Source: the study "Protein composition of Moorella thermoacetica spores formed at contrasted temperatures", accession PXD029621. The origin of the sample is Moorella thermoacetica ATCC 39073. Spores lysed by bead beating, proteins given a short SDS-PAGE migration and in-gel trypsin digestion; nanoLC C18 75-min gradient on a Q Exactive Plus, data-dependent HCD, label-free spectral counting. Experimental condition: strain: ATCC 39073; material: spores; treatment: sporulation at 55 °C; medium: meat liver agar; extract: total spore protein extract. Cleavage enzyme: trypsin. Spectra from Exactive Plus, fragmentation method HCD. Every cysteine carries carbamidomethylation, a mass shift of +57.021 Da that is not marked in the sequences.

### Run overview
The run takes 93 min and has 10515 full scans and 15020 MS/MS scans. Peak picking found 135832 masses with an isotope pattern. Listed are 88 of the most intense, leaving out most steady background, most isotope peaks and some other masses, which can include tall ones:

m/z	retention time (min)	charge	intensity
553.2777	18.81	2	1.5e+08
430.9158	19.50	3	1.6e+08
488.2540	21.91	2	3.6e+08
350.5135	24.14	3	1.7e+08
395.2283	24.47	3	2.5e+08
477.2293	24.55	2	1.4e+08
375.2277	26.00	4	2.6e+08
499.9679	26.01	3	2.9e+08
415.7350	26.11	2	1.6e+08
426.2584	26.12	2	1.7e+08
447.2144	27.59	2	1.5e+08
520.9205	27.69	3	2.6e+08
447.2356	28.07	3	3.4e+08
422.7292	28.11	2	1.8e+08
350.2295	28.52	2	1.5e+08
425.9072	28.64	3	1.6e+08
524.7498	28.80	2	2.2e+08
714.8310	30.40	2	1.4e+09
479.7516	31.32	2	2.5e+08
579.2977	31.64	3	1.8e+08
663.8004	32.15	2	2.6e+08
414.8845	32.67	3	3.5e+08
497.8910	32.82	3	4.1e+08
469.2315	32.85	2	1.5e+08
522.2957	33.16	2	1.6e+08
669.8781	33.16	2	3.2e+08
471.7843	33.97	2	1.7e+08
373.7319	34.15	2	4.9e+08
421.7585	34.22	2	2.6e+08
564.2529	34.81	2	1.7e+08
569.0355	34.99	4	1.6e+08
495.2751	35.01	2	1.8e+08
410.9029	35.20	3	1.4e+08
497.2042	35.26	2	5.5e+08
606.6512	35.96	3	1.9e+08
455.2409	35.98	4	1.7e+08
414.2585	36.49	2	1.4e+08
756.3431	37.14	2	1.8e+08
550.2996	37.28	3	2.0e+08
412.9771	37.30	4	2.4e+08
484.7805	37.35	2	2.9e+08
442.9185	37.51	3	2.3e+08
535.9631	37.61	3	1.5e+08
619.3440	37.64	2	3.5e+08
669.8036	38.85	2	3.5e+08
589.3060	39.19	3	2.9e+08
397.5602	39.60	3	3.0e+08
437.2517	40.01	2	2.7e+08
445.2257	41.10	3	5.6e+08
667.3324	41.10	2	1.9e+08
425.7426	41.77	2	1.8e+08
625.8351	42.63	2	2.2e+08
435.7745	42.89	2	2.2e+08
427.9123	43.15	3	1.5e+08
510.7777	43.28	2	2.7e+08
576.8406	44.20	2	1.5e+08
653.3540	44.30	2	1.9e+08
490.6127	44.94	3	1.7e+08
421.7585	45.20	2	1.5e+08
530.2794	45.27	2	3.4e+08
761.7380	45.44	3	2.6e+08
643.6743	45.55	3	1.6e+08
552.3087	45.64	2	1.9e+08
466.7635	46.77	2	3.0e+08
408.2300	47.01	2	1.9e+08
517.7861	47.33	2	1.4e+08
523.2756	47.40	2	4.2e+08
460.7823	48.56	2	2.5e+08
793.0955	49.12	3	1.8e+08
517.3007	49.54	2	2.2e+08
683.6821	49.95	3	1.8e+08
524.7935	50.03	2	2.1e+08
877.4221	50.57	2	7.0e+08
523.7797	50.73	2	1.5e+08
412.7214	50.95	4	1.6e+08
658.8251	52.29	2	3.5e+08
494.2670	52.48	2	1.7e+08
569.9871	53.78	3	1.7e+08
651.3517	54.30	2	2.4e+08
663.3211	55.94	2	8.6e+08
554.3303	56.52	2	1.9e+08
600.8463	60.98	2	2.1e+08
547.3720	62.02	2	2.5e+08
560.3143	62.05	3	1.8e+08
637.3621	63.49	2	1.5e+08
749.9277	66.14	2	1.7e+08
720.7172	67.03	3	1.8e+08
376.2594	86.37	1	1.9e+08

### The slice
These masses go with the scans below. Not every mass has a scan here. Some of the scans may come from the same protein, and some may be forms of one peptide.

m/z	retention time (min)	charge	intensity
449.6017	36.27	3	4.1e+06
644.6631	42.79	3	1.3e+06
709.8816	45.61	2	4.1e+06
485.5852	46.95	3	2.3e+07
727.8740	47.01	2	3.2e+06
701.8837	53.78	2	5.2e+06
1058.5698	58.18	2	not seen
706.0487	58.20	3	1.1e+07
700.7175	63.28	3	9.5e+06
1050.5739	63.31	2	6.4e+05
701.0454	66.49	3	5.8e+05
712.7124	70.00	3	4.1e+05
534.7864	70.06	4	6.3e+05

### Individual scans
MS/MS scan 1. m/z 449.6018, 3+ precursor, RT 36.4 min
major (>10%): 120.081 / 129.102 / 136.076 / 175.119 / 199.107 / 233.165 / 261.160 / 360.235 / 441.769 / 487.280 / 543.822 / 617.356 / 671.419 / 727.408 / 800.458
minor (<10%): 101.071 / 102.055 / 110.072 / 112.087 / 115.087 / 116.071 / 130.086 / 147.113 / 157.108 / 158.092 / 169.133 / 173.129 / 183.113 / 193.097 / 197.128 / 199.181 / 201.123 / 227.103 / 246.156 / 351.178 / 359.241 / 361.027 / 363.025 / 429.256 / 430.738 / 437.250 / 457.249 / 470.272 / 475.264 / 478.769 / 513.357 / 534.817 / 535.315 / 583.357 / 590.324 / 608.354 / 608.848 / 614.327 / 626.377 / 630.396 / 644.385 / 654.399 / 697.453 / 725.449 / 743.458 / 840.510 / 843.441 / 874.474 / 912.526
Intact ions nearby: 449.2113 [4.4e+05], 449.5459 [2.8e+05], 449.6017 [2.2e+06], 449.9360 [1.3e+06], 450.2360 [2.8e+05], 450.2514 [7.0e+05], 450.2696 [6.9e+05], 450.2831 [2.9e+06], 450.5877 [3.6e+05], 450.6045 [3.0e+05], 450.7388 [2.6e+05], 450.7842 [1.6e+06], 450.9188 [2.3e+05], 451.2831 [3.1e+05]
Interpreted peaks: 175.12 (y_1); 360.24 (y_3); 475.26 (y_4); 430.74 (y_7 2+); 487.28 (y_8 2+); 543.82 (y_9 2+); 617.36 (y_10 2+); 261.16 (b_2); 157.11 (y_1-H2O); 158.09 (y_1-NH3); 457.25 (y_4-H2O); 843.44 (y_7-NH3); 478.77 (y_8-NH3 2+); 534.82 (y_9-H2O 2+); 608.35 (y_10-H2O 2+); 608.85 (y_10-NH3 2+); 233.17 (a_2); 101.07 (immonium Q); 112.09 (immonium R-NH3); 120.08 (immonium F); 535.32 (y_9-H2O 2+ isotope)
Candidate: LFILQTRN[+0.9840]GKR (very strong)

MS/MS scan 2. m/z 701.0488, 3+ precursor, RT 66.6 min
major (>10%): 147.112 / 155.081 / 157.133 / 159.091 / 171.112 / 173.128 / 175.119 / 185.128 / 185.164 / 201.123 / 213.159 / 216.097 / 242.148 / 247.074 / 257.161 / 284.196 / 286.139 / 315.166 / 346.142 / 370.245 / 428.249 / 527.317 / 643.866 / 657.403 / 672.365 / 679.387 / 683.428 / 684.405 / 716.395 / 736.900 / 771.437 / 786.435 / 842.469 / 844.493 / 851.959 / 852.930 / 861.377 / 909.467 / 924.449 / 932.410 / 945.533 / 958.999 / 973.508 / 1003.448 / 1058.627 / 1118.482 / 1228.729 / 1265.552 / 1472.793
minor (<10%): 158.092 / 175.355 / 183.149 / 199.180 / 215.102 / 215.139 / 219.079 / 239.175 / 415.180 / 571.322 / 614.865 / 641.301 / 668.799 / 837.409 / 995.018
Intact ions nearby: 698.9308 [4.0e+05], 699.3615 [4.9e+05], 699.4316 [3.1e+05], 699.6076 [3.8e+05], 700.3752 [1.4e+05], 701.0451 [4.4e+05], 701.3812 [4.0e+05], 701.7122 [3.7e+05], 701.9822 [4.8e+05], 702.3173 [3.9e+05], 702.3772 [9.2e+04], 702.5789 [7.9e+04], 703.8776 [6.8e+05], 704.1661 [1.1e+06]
Interpreted peaks: 175.12 (y_1); 716.40 (y_6); 844.49 (y_7); 945.53 (y_8); 1058.63 (y_9); 1228.73 (y_11); 614.87 (y_11 2+); 679.39 (y_12 2+); 1472.79 (y_13); 736.90 (y_13 2+); 786.44 (y_14 2+); 851.96 (y_15 2+); 909.47 (y_16 2+); 959.00 (y_17 2+); 185.13 (b_2); 284.20 (b_3); 158.09 (y_1-NH3); 370.25 (y_3-NH3); 157.13 (a_2); 171.11 (internal AV); 185.16 (internal VL-CO); 213.16 (internal VL); 215.10 (internal VD); 215.14 (internal IT); 219.08 (internal DM-CO); 247.07 (internal DM); 286.14 (internal AVD); 346.14 (internal VDM); 415.18 (internal N[+0.9840]EGL)
Candidate: IAVDMVN[+0.9840]EGLITKEEAVLR (strong)

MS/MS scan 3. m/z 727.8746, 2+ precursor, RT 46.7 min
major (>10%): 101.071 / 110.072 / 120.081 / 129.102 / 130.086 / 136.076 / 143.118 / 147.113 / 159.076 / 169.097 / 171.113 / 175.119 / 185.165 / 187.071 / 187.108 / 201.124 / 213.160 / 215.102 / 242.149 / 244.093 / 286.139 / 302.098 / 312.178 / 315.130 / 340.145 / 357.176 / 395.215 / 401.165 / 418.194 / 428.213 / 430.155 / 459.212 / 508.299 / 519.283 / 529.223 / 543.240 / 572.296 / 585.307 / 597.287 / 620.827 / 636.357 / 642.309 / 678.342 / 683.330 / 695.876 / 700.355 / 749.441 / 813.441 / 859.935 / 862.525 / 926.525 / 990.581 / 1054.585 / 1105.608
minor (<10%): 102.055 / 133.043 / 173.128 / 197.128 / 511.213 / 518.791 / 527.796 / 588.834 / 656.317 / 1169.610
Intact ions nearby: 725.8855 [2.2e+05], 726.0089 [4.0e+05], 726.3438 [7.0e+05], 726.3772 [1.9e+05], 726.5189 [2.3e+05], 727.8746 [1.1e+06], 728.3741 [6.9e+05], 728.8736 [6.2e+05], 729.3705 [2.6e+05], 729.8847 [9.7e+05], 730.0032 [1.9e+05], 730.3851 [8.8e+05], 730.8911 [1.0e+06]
Interpreted peaks: 175.12 (y_1); 312.18 (y_2); 459.21 (y_3); 572.30 (y_4); 700.36 (y_5); 813.44 (y_6); 926.53 (y_7); 1054.59 (y_8); 527.80 (y_8 2+); 1169.61 (y_9); 585.31 (y_9 2+); 620.83 (y_10 2+); 678.34 (y_11 2+); 215.10 (b_2); 286.14 (b_3); 401.17 (b_4); 529.22 (b_5); 642.31 (b_6); 395.22 (y_3-CH4SO); 508.30 (y_4-CH4SO); 636.36 (y_5-CH4SO); 683.33 (y_5-NH3); 749.44 (y_6-CH4SO); 862.53 (y_7-CH4SO); 990.58 (y_8-CH4SO); 519.28 (y_8-NH3 2+); 1105.61 (y_9-CH4SO); 511.21 (b_5-H2O); 187.11 (a_2); 695.88 (precursor-CH4SO 2+); 159.08 (internal DA-CO); 187.07 (internal DA); 242.15 (internal QL); 244.09 (internal DQ); 302.10 (internal DAD); 315.13 (internal ADQ); 357.18 (internal DQL); 428.21 (internal ADQL); 430.16 (internal DADQ); 101.07 (immonium Q); 110.07 (immonium H)
Candidate: VDADQLIQLM[+15.9949]HR (very strong)

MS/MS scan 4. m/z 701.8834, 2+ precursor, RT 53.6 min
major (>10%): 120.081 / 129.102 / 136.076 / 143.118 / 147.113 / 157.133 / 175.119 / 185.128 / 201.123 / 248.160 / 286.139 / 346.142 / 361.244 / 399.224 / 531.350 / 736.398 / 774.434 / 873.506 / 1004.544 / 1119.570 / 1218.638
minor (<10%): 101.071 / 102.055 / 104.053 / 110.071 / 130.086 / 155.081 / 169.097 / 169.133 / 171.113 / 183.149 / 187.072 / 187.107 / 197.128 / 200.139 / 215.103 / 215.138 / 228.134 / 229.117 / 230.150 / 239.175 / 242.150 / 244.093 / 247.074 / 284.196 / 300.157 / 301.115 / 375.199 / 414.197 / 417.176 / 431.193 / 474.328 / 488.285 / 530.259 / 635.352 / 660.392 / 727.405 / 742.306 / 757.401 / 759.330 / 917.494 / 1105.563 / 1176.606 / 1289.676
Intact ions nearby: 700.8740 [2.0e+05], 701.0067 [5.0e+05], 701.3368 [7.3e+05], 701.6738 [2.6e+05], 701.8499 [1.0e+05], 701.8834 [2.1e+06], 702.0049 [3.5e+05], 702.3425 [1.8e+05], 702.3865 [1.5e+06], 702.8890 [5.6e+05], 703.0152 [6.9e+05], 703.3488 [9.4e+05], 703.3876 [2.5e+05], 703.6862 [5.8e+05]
Compared with scan 2, this peptide measures about 698.37 Da lighter. Recurring here: that scan's b_2 and b_3. Moved by the same mass: that scan's y_13 to 774.43 (y_7 here).
Interpreted peaks: 147.11 (y_1); 248.16 (y_2); 361.24 (y_3); 474.33 (y_4); 531.35 (y_5); 660.39 (y_6); 774.43 (y_7); 873.51 (y_8); 1004.54 (y_9); 1119.57 (y_10); 1218.64 (y_11); 1289.68 (y_12); 185.13 (b_2); 284.20 (b_3); 399.22 (b_4); 530.26 (b_5); 129.10 (y_1-H2O); 130.09 (y_1-NH3); 230.15 (y_2-H2O); 757.40 (y_7-NH3); 157.13 (a_2); 143.12 (internal AV-CO); 171.11 (internal AV); 187.07 (internal EG); 187.11 (internal VD-CO); 197.13 (internal IT-H2O); 215.10 (internal VD); 215.14 (internal IT); 244.09 (internal NE); 247.07 (internal DM); 286.14 (internal AVD); 300.16 (internal EGL); 301.12 (internal NEG); 346.14 (internal VDM); 414.20 (internal NEGL); 102.06 (immonium E); 104.05 (immonium M)
Candidate: IAVDMVNEGLITK (very strong)

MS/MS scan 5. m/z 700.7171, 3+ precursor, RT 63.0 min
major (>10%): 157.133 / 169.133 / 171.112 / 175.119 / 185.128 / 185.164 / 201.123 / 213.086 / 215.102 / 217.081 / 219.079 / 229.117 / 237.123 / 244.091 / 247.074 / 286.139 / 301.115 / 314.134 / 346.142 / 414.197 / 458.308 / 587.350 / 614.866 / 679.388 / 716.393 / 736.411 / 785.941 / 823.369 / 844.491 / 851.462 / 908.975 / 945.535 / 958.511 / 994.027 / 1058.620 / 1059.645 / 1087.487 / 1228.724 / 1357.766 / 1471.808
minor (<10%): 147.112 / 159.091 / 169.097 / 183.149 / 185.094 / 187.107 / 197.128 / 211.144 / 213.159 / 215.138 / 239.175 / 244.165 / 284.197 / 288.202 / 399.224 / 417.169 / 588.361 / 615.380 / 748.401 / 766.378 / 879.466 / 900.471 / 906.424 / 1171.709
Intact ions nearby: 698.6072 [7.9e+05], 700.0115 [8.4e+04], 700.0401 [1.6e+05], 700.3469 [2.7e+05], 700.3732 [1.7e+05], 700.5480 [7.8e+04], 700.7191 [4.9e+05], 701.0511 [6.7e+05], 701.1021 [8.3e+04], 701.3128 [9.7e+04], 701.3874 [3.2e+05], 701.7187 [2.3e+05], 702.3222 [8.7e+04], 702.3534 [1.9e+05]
Compared with scan 2, the neutral mass is about 1.00 Da lighter. Shared peaks include that scan's y_1, y_6, y_7, y_8, y_9, y_11, y_11 2+ and y_12 2+. Moved by the same mass, divided by the ion's charge: that scan's y_13 to 1471.81, y_13 2+ to 736.41, y_14 2+ to 785.94, y_15 2+ to 851.46, y_16 2+ to 908.98.
Interpreted peaks: 175.12 (y_1); 288.20 (y_2); 458.31 (y_4); 587.35 (y_5); 716.39 (y_6); 844.49 (y_7); 945.54 (y_8); 1058.62 (y_9); 1171.71 (y_10); 1228.72 (y_11); 614.87 (y_11 2+); 1357.77 (y_12); 679.39 (y_12 2+); 1471.81 (y_13); 736.41 (y_13 2+); 785.94 (y_14 2+); 851.46 (y_15 2+); 908.98 (y_16 2+); 958.51 (y_17 2+); 994.03 (y_18 2+); 185.13 (b_2); 284.20 (b_3); 399.22 (b_4); 900.47 (y_16-NH3 2+); 748.40 (b_14-H2O 2+); 157.13 (a_2); 171.11 (internal AV); 185.16 (internal VL-CO); 187.11 (internal VD-CO); 197.13 (internal IT-H2O); 213.16 (internal VL); 215.10 (internal VD); 215.14 (internal IT); 219.08 (internal DM-CO); 244.09 (internal NE); 247.07 (internal DM); 286.14 (internal AVD); 301.12 (internal NEG); 346.14 (internal VDM); 414.20 (internal NEGL)
Candidate: IAVDMVNEGLITKEEAVLR (very strong)

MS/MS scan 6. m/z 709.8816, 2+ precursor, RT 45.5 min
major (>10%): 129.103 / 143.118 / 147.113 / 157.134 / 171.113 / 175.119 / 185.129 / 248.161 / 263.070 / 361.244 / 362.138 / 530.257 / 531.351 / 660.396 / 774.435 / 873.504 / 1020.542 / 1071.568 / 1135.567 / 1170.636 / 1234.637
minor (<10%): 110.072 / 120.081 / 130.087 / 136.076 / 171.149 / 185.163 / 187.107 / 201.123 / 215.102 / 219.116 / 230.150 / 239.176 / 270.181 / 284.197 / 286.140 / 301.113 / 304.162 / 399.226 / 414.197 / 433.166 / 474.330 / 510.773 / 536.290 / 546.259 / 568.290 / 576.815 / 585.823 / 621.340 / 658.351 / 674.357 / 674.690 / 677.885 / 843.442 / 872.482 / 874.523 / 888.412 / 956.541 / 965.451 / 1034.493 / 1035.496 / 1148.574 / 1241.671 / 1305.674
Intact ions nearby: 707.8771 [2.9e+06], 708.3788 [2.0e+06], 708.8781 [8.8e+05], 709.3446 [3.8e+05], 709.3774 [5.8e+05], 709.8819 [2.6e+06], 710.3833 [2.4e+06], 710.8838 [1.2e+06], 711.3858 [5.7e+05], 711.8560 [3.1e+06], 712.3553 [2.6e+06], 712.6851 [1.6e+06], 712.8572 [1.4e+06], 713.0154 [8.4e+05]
Relative to scan 4, this peptide measures about 16.00 Da heavier. Shared peaks include that scan's y_1, y_2, y_3, y_4, y_5, y_6, y_7 and y_8. Shifted by that mass: scan 4's b_5 to 546.26, y_9 to 1020.54, y_10 to 1135.57, y_11 to 1234.64, y_12 to 1305.67.
Interpreted peaks: 147.11 (y_1); 248.16 (y_2); 361.24 (y_3); 474.33 (y_4); 531.35 (y_5); 660.40 (y_6); 774.44 (y_7); 873.50 (y_8); 1020.54 (y_9); 510.77 (y_9 2+); 1135.57 (y_10); 568.29 (y_10 2+); 1234.64 (y_11); 1305.67 (y_12); 185.13 (b_2); 284.20 (b_3); 399.23 (b_4); 546.26 (b_5); 888.41 (b_8); 129.10 (y_1-H2O); 130.09 (y_1-NH3); 230.15 (y_2-H2O); 956.54 (y_9-CH4SO); 1071.57 (y_10-CH4SO); 536.29 (y_10-CH4SO 2+); 1170.64 (y_11-CH4SO); 1241.67 (y_12-CH4SO); 157.13 (a_2); 677.89 (precursor-CH4SO 2+); 143.12 (internal AV-CO); 171.11 (internal AV); 187.11 (internal VD-CO); 215.10 (internal VD); 263.07 (internal DM[+15.9949]); 286.14 (internal AVD); 301.11 (internal NEG); 362.14 (internal VDM[+15.9949]); 414.20 (internal NEGL)
Candidate: IAVDM[+15.9949]VNEGLITK (very strong)

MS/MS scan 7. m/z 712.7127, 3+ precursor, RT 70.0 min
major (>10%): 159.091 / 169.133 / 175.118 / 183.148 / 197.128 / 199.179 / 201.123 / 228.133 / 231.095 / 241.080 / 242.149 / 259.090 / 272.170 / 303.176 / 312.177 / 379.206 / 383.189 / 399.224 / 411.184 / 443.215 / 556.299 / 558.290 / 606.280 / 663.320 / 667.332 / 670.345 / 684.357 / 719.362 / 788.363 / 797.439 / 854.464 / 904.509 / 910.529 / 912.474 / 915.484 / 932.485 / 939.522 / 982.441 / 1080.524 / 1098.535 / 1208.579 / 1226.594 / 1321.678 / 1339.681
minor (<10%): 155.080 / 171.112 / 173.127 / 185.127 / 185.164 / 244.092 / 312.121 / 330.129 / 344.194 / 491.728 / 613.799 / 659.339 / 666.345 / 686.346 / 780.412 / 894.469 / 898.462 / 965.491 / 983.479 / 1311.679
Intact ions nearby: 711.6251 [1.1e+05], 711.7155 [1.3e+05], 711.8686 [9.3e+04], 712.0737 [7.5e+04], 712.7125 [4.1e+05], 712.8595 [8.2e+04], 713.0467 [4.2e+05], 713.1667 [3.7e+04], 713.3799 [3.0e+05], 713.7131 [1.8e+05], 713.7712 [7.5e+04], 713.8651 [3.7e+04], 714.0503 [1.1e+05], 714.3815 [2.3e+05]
Interpreted peaks: 175.12 (y_1); 312.18 (y_2); 443.22 (y_3); 556.30 (y_4); 684.36 (y_5); 910.53 (y_7); 854.46 (y_14 2+); 939.52 (y_16 2+); 259.09 (b_2); 330.13 (b_3); 797.44 (b_7); 399.22 (b_7 2+); 912.47 (b_8); 1098.54 (b_10); 1226.59 (b_11); 613.80 (b_11 2+); 1339.68 (b_12); 670.35 (b_12 2+); 667.33 (y_5-NH3); 241.08 (b_2-H2O); 312.12 (b_3-H2O); 411.18 (b_4-H2O); 780.41 (b_7-NH3); 894.47 (b_8-H2O); 965.49 (b_9-H2O); 1080.52 (b_10-H2O); 1208.58 (b_11-H2O); 1321.68 (b_12-H2O); 231.10 (a_2); 1311.68 (a_12); 171.11 (internal AV); 242.15 (internal QL); 244.09 (internal DQ)
Candidate: EEAVLRVDADQLIQLMHR (very strong)

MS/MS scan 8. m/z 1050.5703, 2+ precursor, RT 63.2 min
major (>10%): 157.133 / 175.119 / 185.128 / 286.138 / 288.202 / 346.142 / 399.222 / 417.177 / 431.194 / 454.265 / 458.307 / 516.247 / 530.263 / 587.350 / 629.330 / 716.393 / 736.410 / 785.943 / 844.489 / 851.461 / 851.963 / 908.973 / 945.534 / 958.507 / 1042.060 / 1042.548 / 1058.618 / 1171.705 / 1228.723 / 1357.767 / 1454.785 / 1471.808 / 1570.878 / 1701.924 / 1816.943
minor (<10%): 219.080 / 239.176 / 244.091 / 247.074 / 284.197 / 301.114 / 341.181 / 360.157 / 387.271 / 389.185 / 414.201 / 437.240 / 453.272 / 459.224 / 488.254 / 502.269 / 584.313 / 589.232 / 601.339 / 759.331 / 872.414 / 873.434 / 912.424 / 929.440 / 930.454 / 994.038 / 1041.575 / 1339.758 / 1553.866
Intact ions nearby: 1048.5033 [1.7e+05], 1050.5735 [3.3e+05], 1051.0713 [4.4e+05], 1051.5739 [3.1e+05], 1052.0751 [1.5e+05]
Same neutral mass as scan 5, at another charge and at about the same time. Shared peaks include that scan's y_11, y_12, y_13, y_13 2+, y_14 2+, y_15 2+, y_16 2+ and y_17 2+.
Interpreted peaks: 175.12 (y_1); 288.20 (y_2); 387.27 (y_3); 458.31 (y_4); 587.35 (y_5); 716.39 (y_6); 844.49 (y_7); 945.53 (y_8); 1058.62 (y_9); 1171.71 (y_10); 1228.72 (y_11); 1357.77 (y_12); 1471.81 (y_13); 736.41 (y_13 2+); 1570.88 (y_14); 785.94 (y_14 2+); 1701.92 (y_15); 851.46 (y_15 2+); 1816.94 (y_16); 908.97 (y_16 2+); 958.51 (y_17 2+); 185.13 (b_2); 284.20 (b_3); 399.22 (b_4); 530.26 (b_5); 629.33 (b_6); 872.41 (b_8); 929.44 (b_9); 1339.76 (y_12-H2O); 1454.79 (y_13-NH3); 157.13 (a_2); 502.27 (a_5); 601.34 (a_6); 1042.06 (precursor-NH3 2+); 219.08 (internal DM-CO); 244.09 (internal NE); 247.07 (internal DM); 286.14 (internal AVD); 301.11 (internal NEG); 346.14 (internal VDM); 414.20 (internal NEGL); 417.18 (internal AVDM); 851.96 (y_15 2+ isotope)
Candidate: IAVDMVNEGLITKEEAVLR (very strong)

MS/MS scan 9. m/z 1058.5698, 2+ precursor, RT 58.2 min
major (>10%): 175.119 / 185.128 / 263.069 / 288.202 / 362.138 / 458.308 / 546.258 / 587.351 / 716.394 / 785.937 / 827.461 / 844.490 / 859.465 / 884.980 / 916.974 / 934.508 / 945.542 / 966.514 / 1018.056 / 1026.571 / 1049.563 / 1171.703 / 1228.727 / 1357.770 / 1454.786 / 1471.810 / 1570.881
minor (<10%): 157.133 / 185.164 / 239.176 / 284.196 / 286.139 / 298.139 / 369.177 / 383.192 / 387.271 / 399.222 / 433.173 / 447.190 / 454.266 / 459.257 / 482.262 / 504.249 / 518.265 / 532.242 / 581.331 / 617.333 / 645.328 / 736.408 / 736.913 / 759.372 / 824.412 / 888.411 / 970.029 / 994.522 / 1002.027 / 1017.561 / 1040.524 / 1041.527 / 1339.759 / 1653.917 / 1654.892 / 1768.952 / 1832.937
Relative to scan 5, the neutral mass is about 16.00 Da heavier. Shared peaks include scan 5's y_7, y_8, y_10, y_11, y_12, y_13, y_13 2+ and y_14 2+. Moved by the same mass, divided by the ion's charge: that scan's y_15 2+ to 859.47, y_16 2+ to 916.97, y_17 2+ to 966.51, y_18 2+ to 1002.03.
Interpreted peaks: 175.12 (y_1); 288.20 (y_2); 387.27 (y_3); 458.31 (y_4); 587.35 (y_5); 716.39 (y_6); 844.49 (y_7); 945.54 (y_8); 1171.70 (y_10); 1228.73 (y_11); 1357.77 (y_12); 1471.81 (y_13); 736.41 (y_13 2+); 1570.88 (y_14); 785.94 (y_14 2+); 859.47 (y_15 2+); 1832.94 (y_16); 916.97 (y_16 2+); 966.51 (y_17 2+); 1002.03 (y_18 2+); 185.13 (b_2); 284.20 (b_3); 399.22 (b_4); 546.26 (b_5); 645.33 (b_6); 759.37 (b_7); 888.41 (b_8); 827.46 (y_7-NH3); 1339.76 (y_12-H2O); 1454.79 (y_13-NH3); 1653.92 (y_15-CH4SO); 1768.95 (y_16-CH4SO); 884.98 (y_16-CH4SO 2+); 934.51 (y_17-CH4SO 2+); 970.03 (y_18-CH4SO 2+); 482.26 (b_5-CH4SO); 581.33 (b_6-CH4SO); 824.41 (b_8-CH4SO); 994.52 (b_10-CH4SO); 157.13 (a_2); 518.27 (a_5); 617.33 (a_6); 1026.57 (precursor-CH4SO 2+); 1049.56 (precursor-H2O 2+); 263.07 (internal DM[+15.9949]); 286.14 (internal AVD); 362.14 (internal VDM[+15.9949]); 433.17 (internal AVDM[+15.9949]); 736.91 (y_13 2+ isotope)
Candidate: IAVDM[+15.9949]VNEGLITKEEAVLR (very strong)

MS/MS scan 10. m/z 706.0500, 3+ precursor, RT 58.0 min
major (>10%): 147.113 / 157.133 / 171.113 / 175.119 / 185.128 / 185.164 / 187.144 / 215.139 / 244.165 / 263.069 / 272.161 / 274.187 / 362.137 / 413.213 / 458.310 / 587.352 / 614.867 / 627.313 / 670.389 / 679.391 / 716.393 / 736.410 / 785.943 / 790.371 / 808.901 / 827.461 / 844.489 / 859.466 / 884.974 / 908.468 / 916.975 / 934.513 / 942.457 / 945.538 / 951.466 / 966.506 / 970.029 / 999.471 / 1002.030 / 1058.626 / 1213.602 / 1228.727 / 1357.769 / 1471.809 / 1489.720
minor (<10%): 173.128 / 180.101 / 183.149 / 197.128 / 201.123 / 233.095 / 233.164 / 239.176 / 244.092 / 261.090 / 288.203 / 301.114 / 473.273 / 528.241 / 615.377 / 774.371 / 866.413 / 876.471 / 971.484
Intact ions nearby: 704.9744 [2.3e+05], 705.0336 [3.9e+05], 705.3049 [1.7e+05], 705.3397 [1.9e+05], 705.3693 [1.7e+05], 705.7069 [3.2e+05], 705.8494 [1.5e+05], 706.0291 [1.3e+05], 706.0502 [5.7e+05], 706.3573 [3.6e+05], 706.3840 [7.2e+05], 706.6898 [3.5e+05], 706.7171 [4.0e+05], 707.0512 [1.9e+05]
The same neutral mass as scan 9, at another charge and at about the same time. Shared peaks include scan 9's y_12, y_13, y_13 2+, y_14 2+, y_15 2+, y_16 2+, y_17 2+ and y_18 2+.
Interpreted peaks: 175.12 (y_1); 288.20 (y_2); 458.31 (y_4); 587.35 (y_5); 716.39 (y_6); 844.49 (y_7); 945.54 (y_8); 473.27 (y_8 2+); 1058.63 (y_9); 1228.73 (y_11); 614.87 (y_11 2+); 1357.77 (y_12); 679.39 (y_12 2+); 1471.81 (y_13); 736.41 (y_13 2+); 785.94 (y_14 2+); 859.47 (y_15 2+); 916.98 (y_16 2+); 966.51 (y_17 2+); 1002.03 (y_18 2+); 185.13 (b_2); 827.46 (y_7-NH3); 670.39 (y_12-H2O 2+); 884.97 (y_16-CH4SO 2+); 908.47 (y_16-NH3 2+); 934.51 (y_17-CH4SO 2+); 970.03 (y_18-CH4SO 2+); 627.31 (b_6-H2O); 157.13 (a_2); 171.11 (internal AV); 187.14 (internal IT-CO); 197.13 (internal IT-H2O); 215.14 (internal IT); 244.09 (internal NE); 263.07 (internal DM[+15.9949]); 301.11 (internal NEG); 362.14 (internal VDM[+15.9949])
Candidate: IAVDM[+15.9949]VNEGLITKEEAVLR (very strong)

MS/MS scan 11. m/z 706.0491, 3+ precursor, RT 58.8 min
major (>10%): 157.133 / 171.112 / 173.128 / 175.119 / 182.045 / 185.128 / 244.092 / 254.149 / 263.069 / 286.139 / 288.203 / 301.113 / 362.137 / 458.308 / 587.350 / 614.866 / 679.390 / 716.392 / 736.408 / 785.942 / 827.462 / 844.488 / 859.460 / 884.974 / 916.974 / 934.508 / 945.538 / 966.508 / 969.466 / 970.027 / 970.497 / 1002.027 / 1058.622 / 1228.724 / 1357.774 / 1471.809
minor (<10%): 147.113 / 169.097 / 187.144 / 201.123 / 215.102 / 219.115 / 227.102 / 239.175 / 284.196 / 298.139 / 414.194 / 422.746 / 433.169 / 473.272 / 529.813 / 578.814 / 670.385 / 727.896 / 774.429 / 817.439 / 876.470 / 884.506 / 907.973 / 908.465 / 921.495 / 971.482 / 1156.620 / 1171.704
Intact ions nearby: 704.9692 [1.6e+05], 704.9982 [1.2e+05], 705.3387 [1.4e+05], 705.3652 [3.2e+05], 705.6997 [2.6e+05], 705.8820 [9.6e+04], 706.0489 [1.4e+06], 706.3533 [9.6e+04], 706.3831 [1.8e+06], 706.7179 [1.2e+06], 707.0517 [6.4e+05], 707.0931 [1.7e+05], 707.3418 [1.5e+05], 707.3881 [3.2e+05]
The same neutral mass as scan 9, in a different charge state. The peaks in common include that scan's y_12, y_13, y_13 2+, y_14 2+, y_15 2+, y_16 2+, y_17 2+ and y_18 2+.
Interpreted peaks: 175.12 (y_1); 288.20 (y_2); 458.31 (y_4); 587.35 (y_5); 716.39 (y_6); 844.49 (y_7); 422.75 (y_7 2+); 945.54 (y_8); 473.27 (y_8 2+); 1058.62 (y_9); 529.81 (y_9 2+); 1171.70 (y_10); 1228.72 (y_11); 614.87 (y_11 2+); 1357.77 (y_12); 679.39 (y_12 2+); 1471.81 (y_13); 736.41 (y_13 2+); 785.94 (y_14 2+); 859.46 (y_15 2+); 916.97 (y_16 2+); 966.51 (y_17 2+); 1002.03 (y_18 2+); 185.13 (b_2); 284.20 (b_3); 827.46 (y_7-NH3); 670.39 (y_12-H2O 2+); 727.90 (y_13-NH3 2+); 884.97 (y_16-CH4SO 2+); 907.97 (y_16-H2O 2+); 908.47 (y_16-NH3 2+); 934.51 (y_17-CH4SO 2+); 970.03 (y_18-CH4SO 2+); 157.13 (a_2); 171.11 (internal AV); 215.10 (internal VD); 244.09 (internal NE); 263.07 (internal DM[+15.9949]); 286.14 (internal AVD); 301.11 (internal NEG); 362.14 (internal VDM[+15.9949]); 414.19 (internal NEGL)
Candidate: IAVDM[+15.9949]VNEGLITKEEAVLR (very strong)

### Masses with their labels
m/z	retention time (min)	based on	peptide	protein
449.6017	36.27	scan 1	LFILQTRN[+0.9840]GKR	Pyruvate, phosphate dikinase (Q2RKV2)
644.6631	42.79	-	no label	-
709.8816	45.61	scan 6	IAVDM[+15.9949]VNEGLITK	Pyruvate, phosphate dikinase (Q2RKV2)
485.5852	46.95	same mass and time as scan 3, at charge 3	VDADQLIQLM[+15.9949]HR	Pyruvate, phosphate dikinase (Q2RKV2)
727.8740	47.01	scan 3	VDADQLIQLM[+15.9949]HR	Pyruvate, phosphate dikinase (Q2RKV2)
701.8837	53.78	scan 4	IAVDMVNEGLITK	Pyruvate, phosphate dikinase (Q2RKV2)
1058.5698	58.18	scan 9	IAVDM[+15.9949]VNEGLITKEEAVLR	Pyruvate, phosphate dikinase (Q2RKV2)
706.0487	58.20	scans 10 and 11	IAVDM[+15.9949]VNEGLITKEEAVLR	Pyruvate, phosphate dikinase (Q2RKV2)
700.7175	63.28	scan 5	IAVDMVNEGLITKEEAVLR	Pyruvate, phosphate dikinase (Q2RKV2)
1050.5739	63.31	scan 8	IAVDMVNEGLITKEEAVLR	Pyruvate, phosphate dikinase (Q2RKV2)
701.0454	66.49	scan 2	IAVDMVN[+0.9840]EGLITKEEAVLR	Pyruvate, phosphate dikinase (Q2RKV2)
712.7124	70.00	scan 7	EEAVLRVDADQLIQLMHR	Pyruvate, phosphate dikinase (Q2RKV2)
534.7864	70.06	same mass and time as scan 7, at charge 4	EEAVLRVDADQLIQLMHR	Pyruvate, phosphate dikinase (Q2RKV2)

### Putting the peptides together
- Scans 1, 2, 3, 4, 5, 6, 7, 8, 9, 10 and 11: 5 peptides of Pyruvate, phosphate dikinase (Moth_0607, Q2RKV2). These scans cover residues 332-342 and 350-380 of its 884 residues.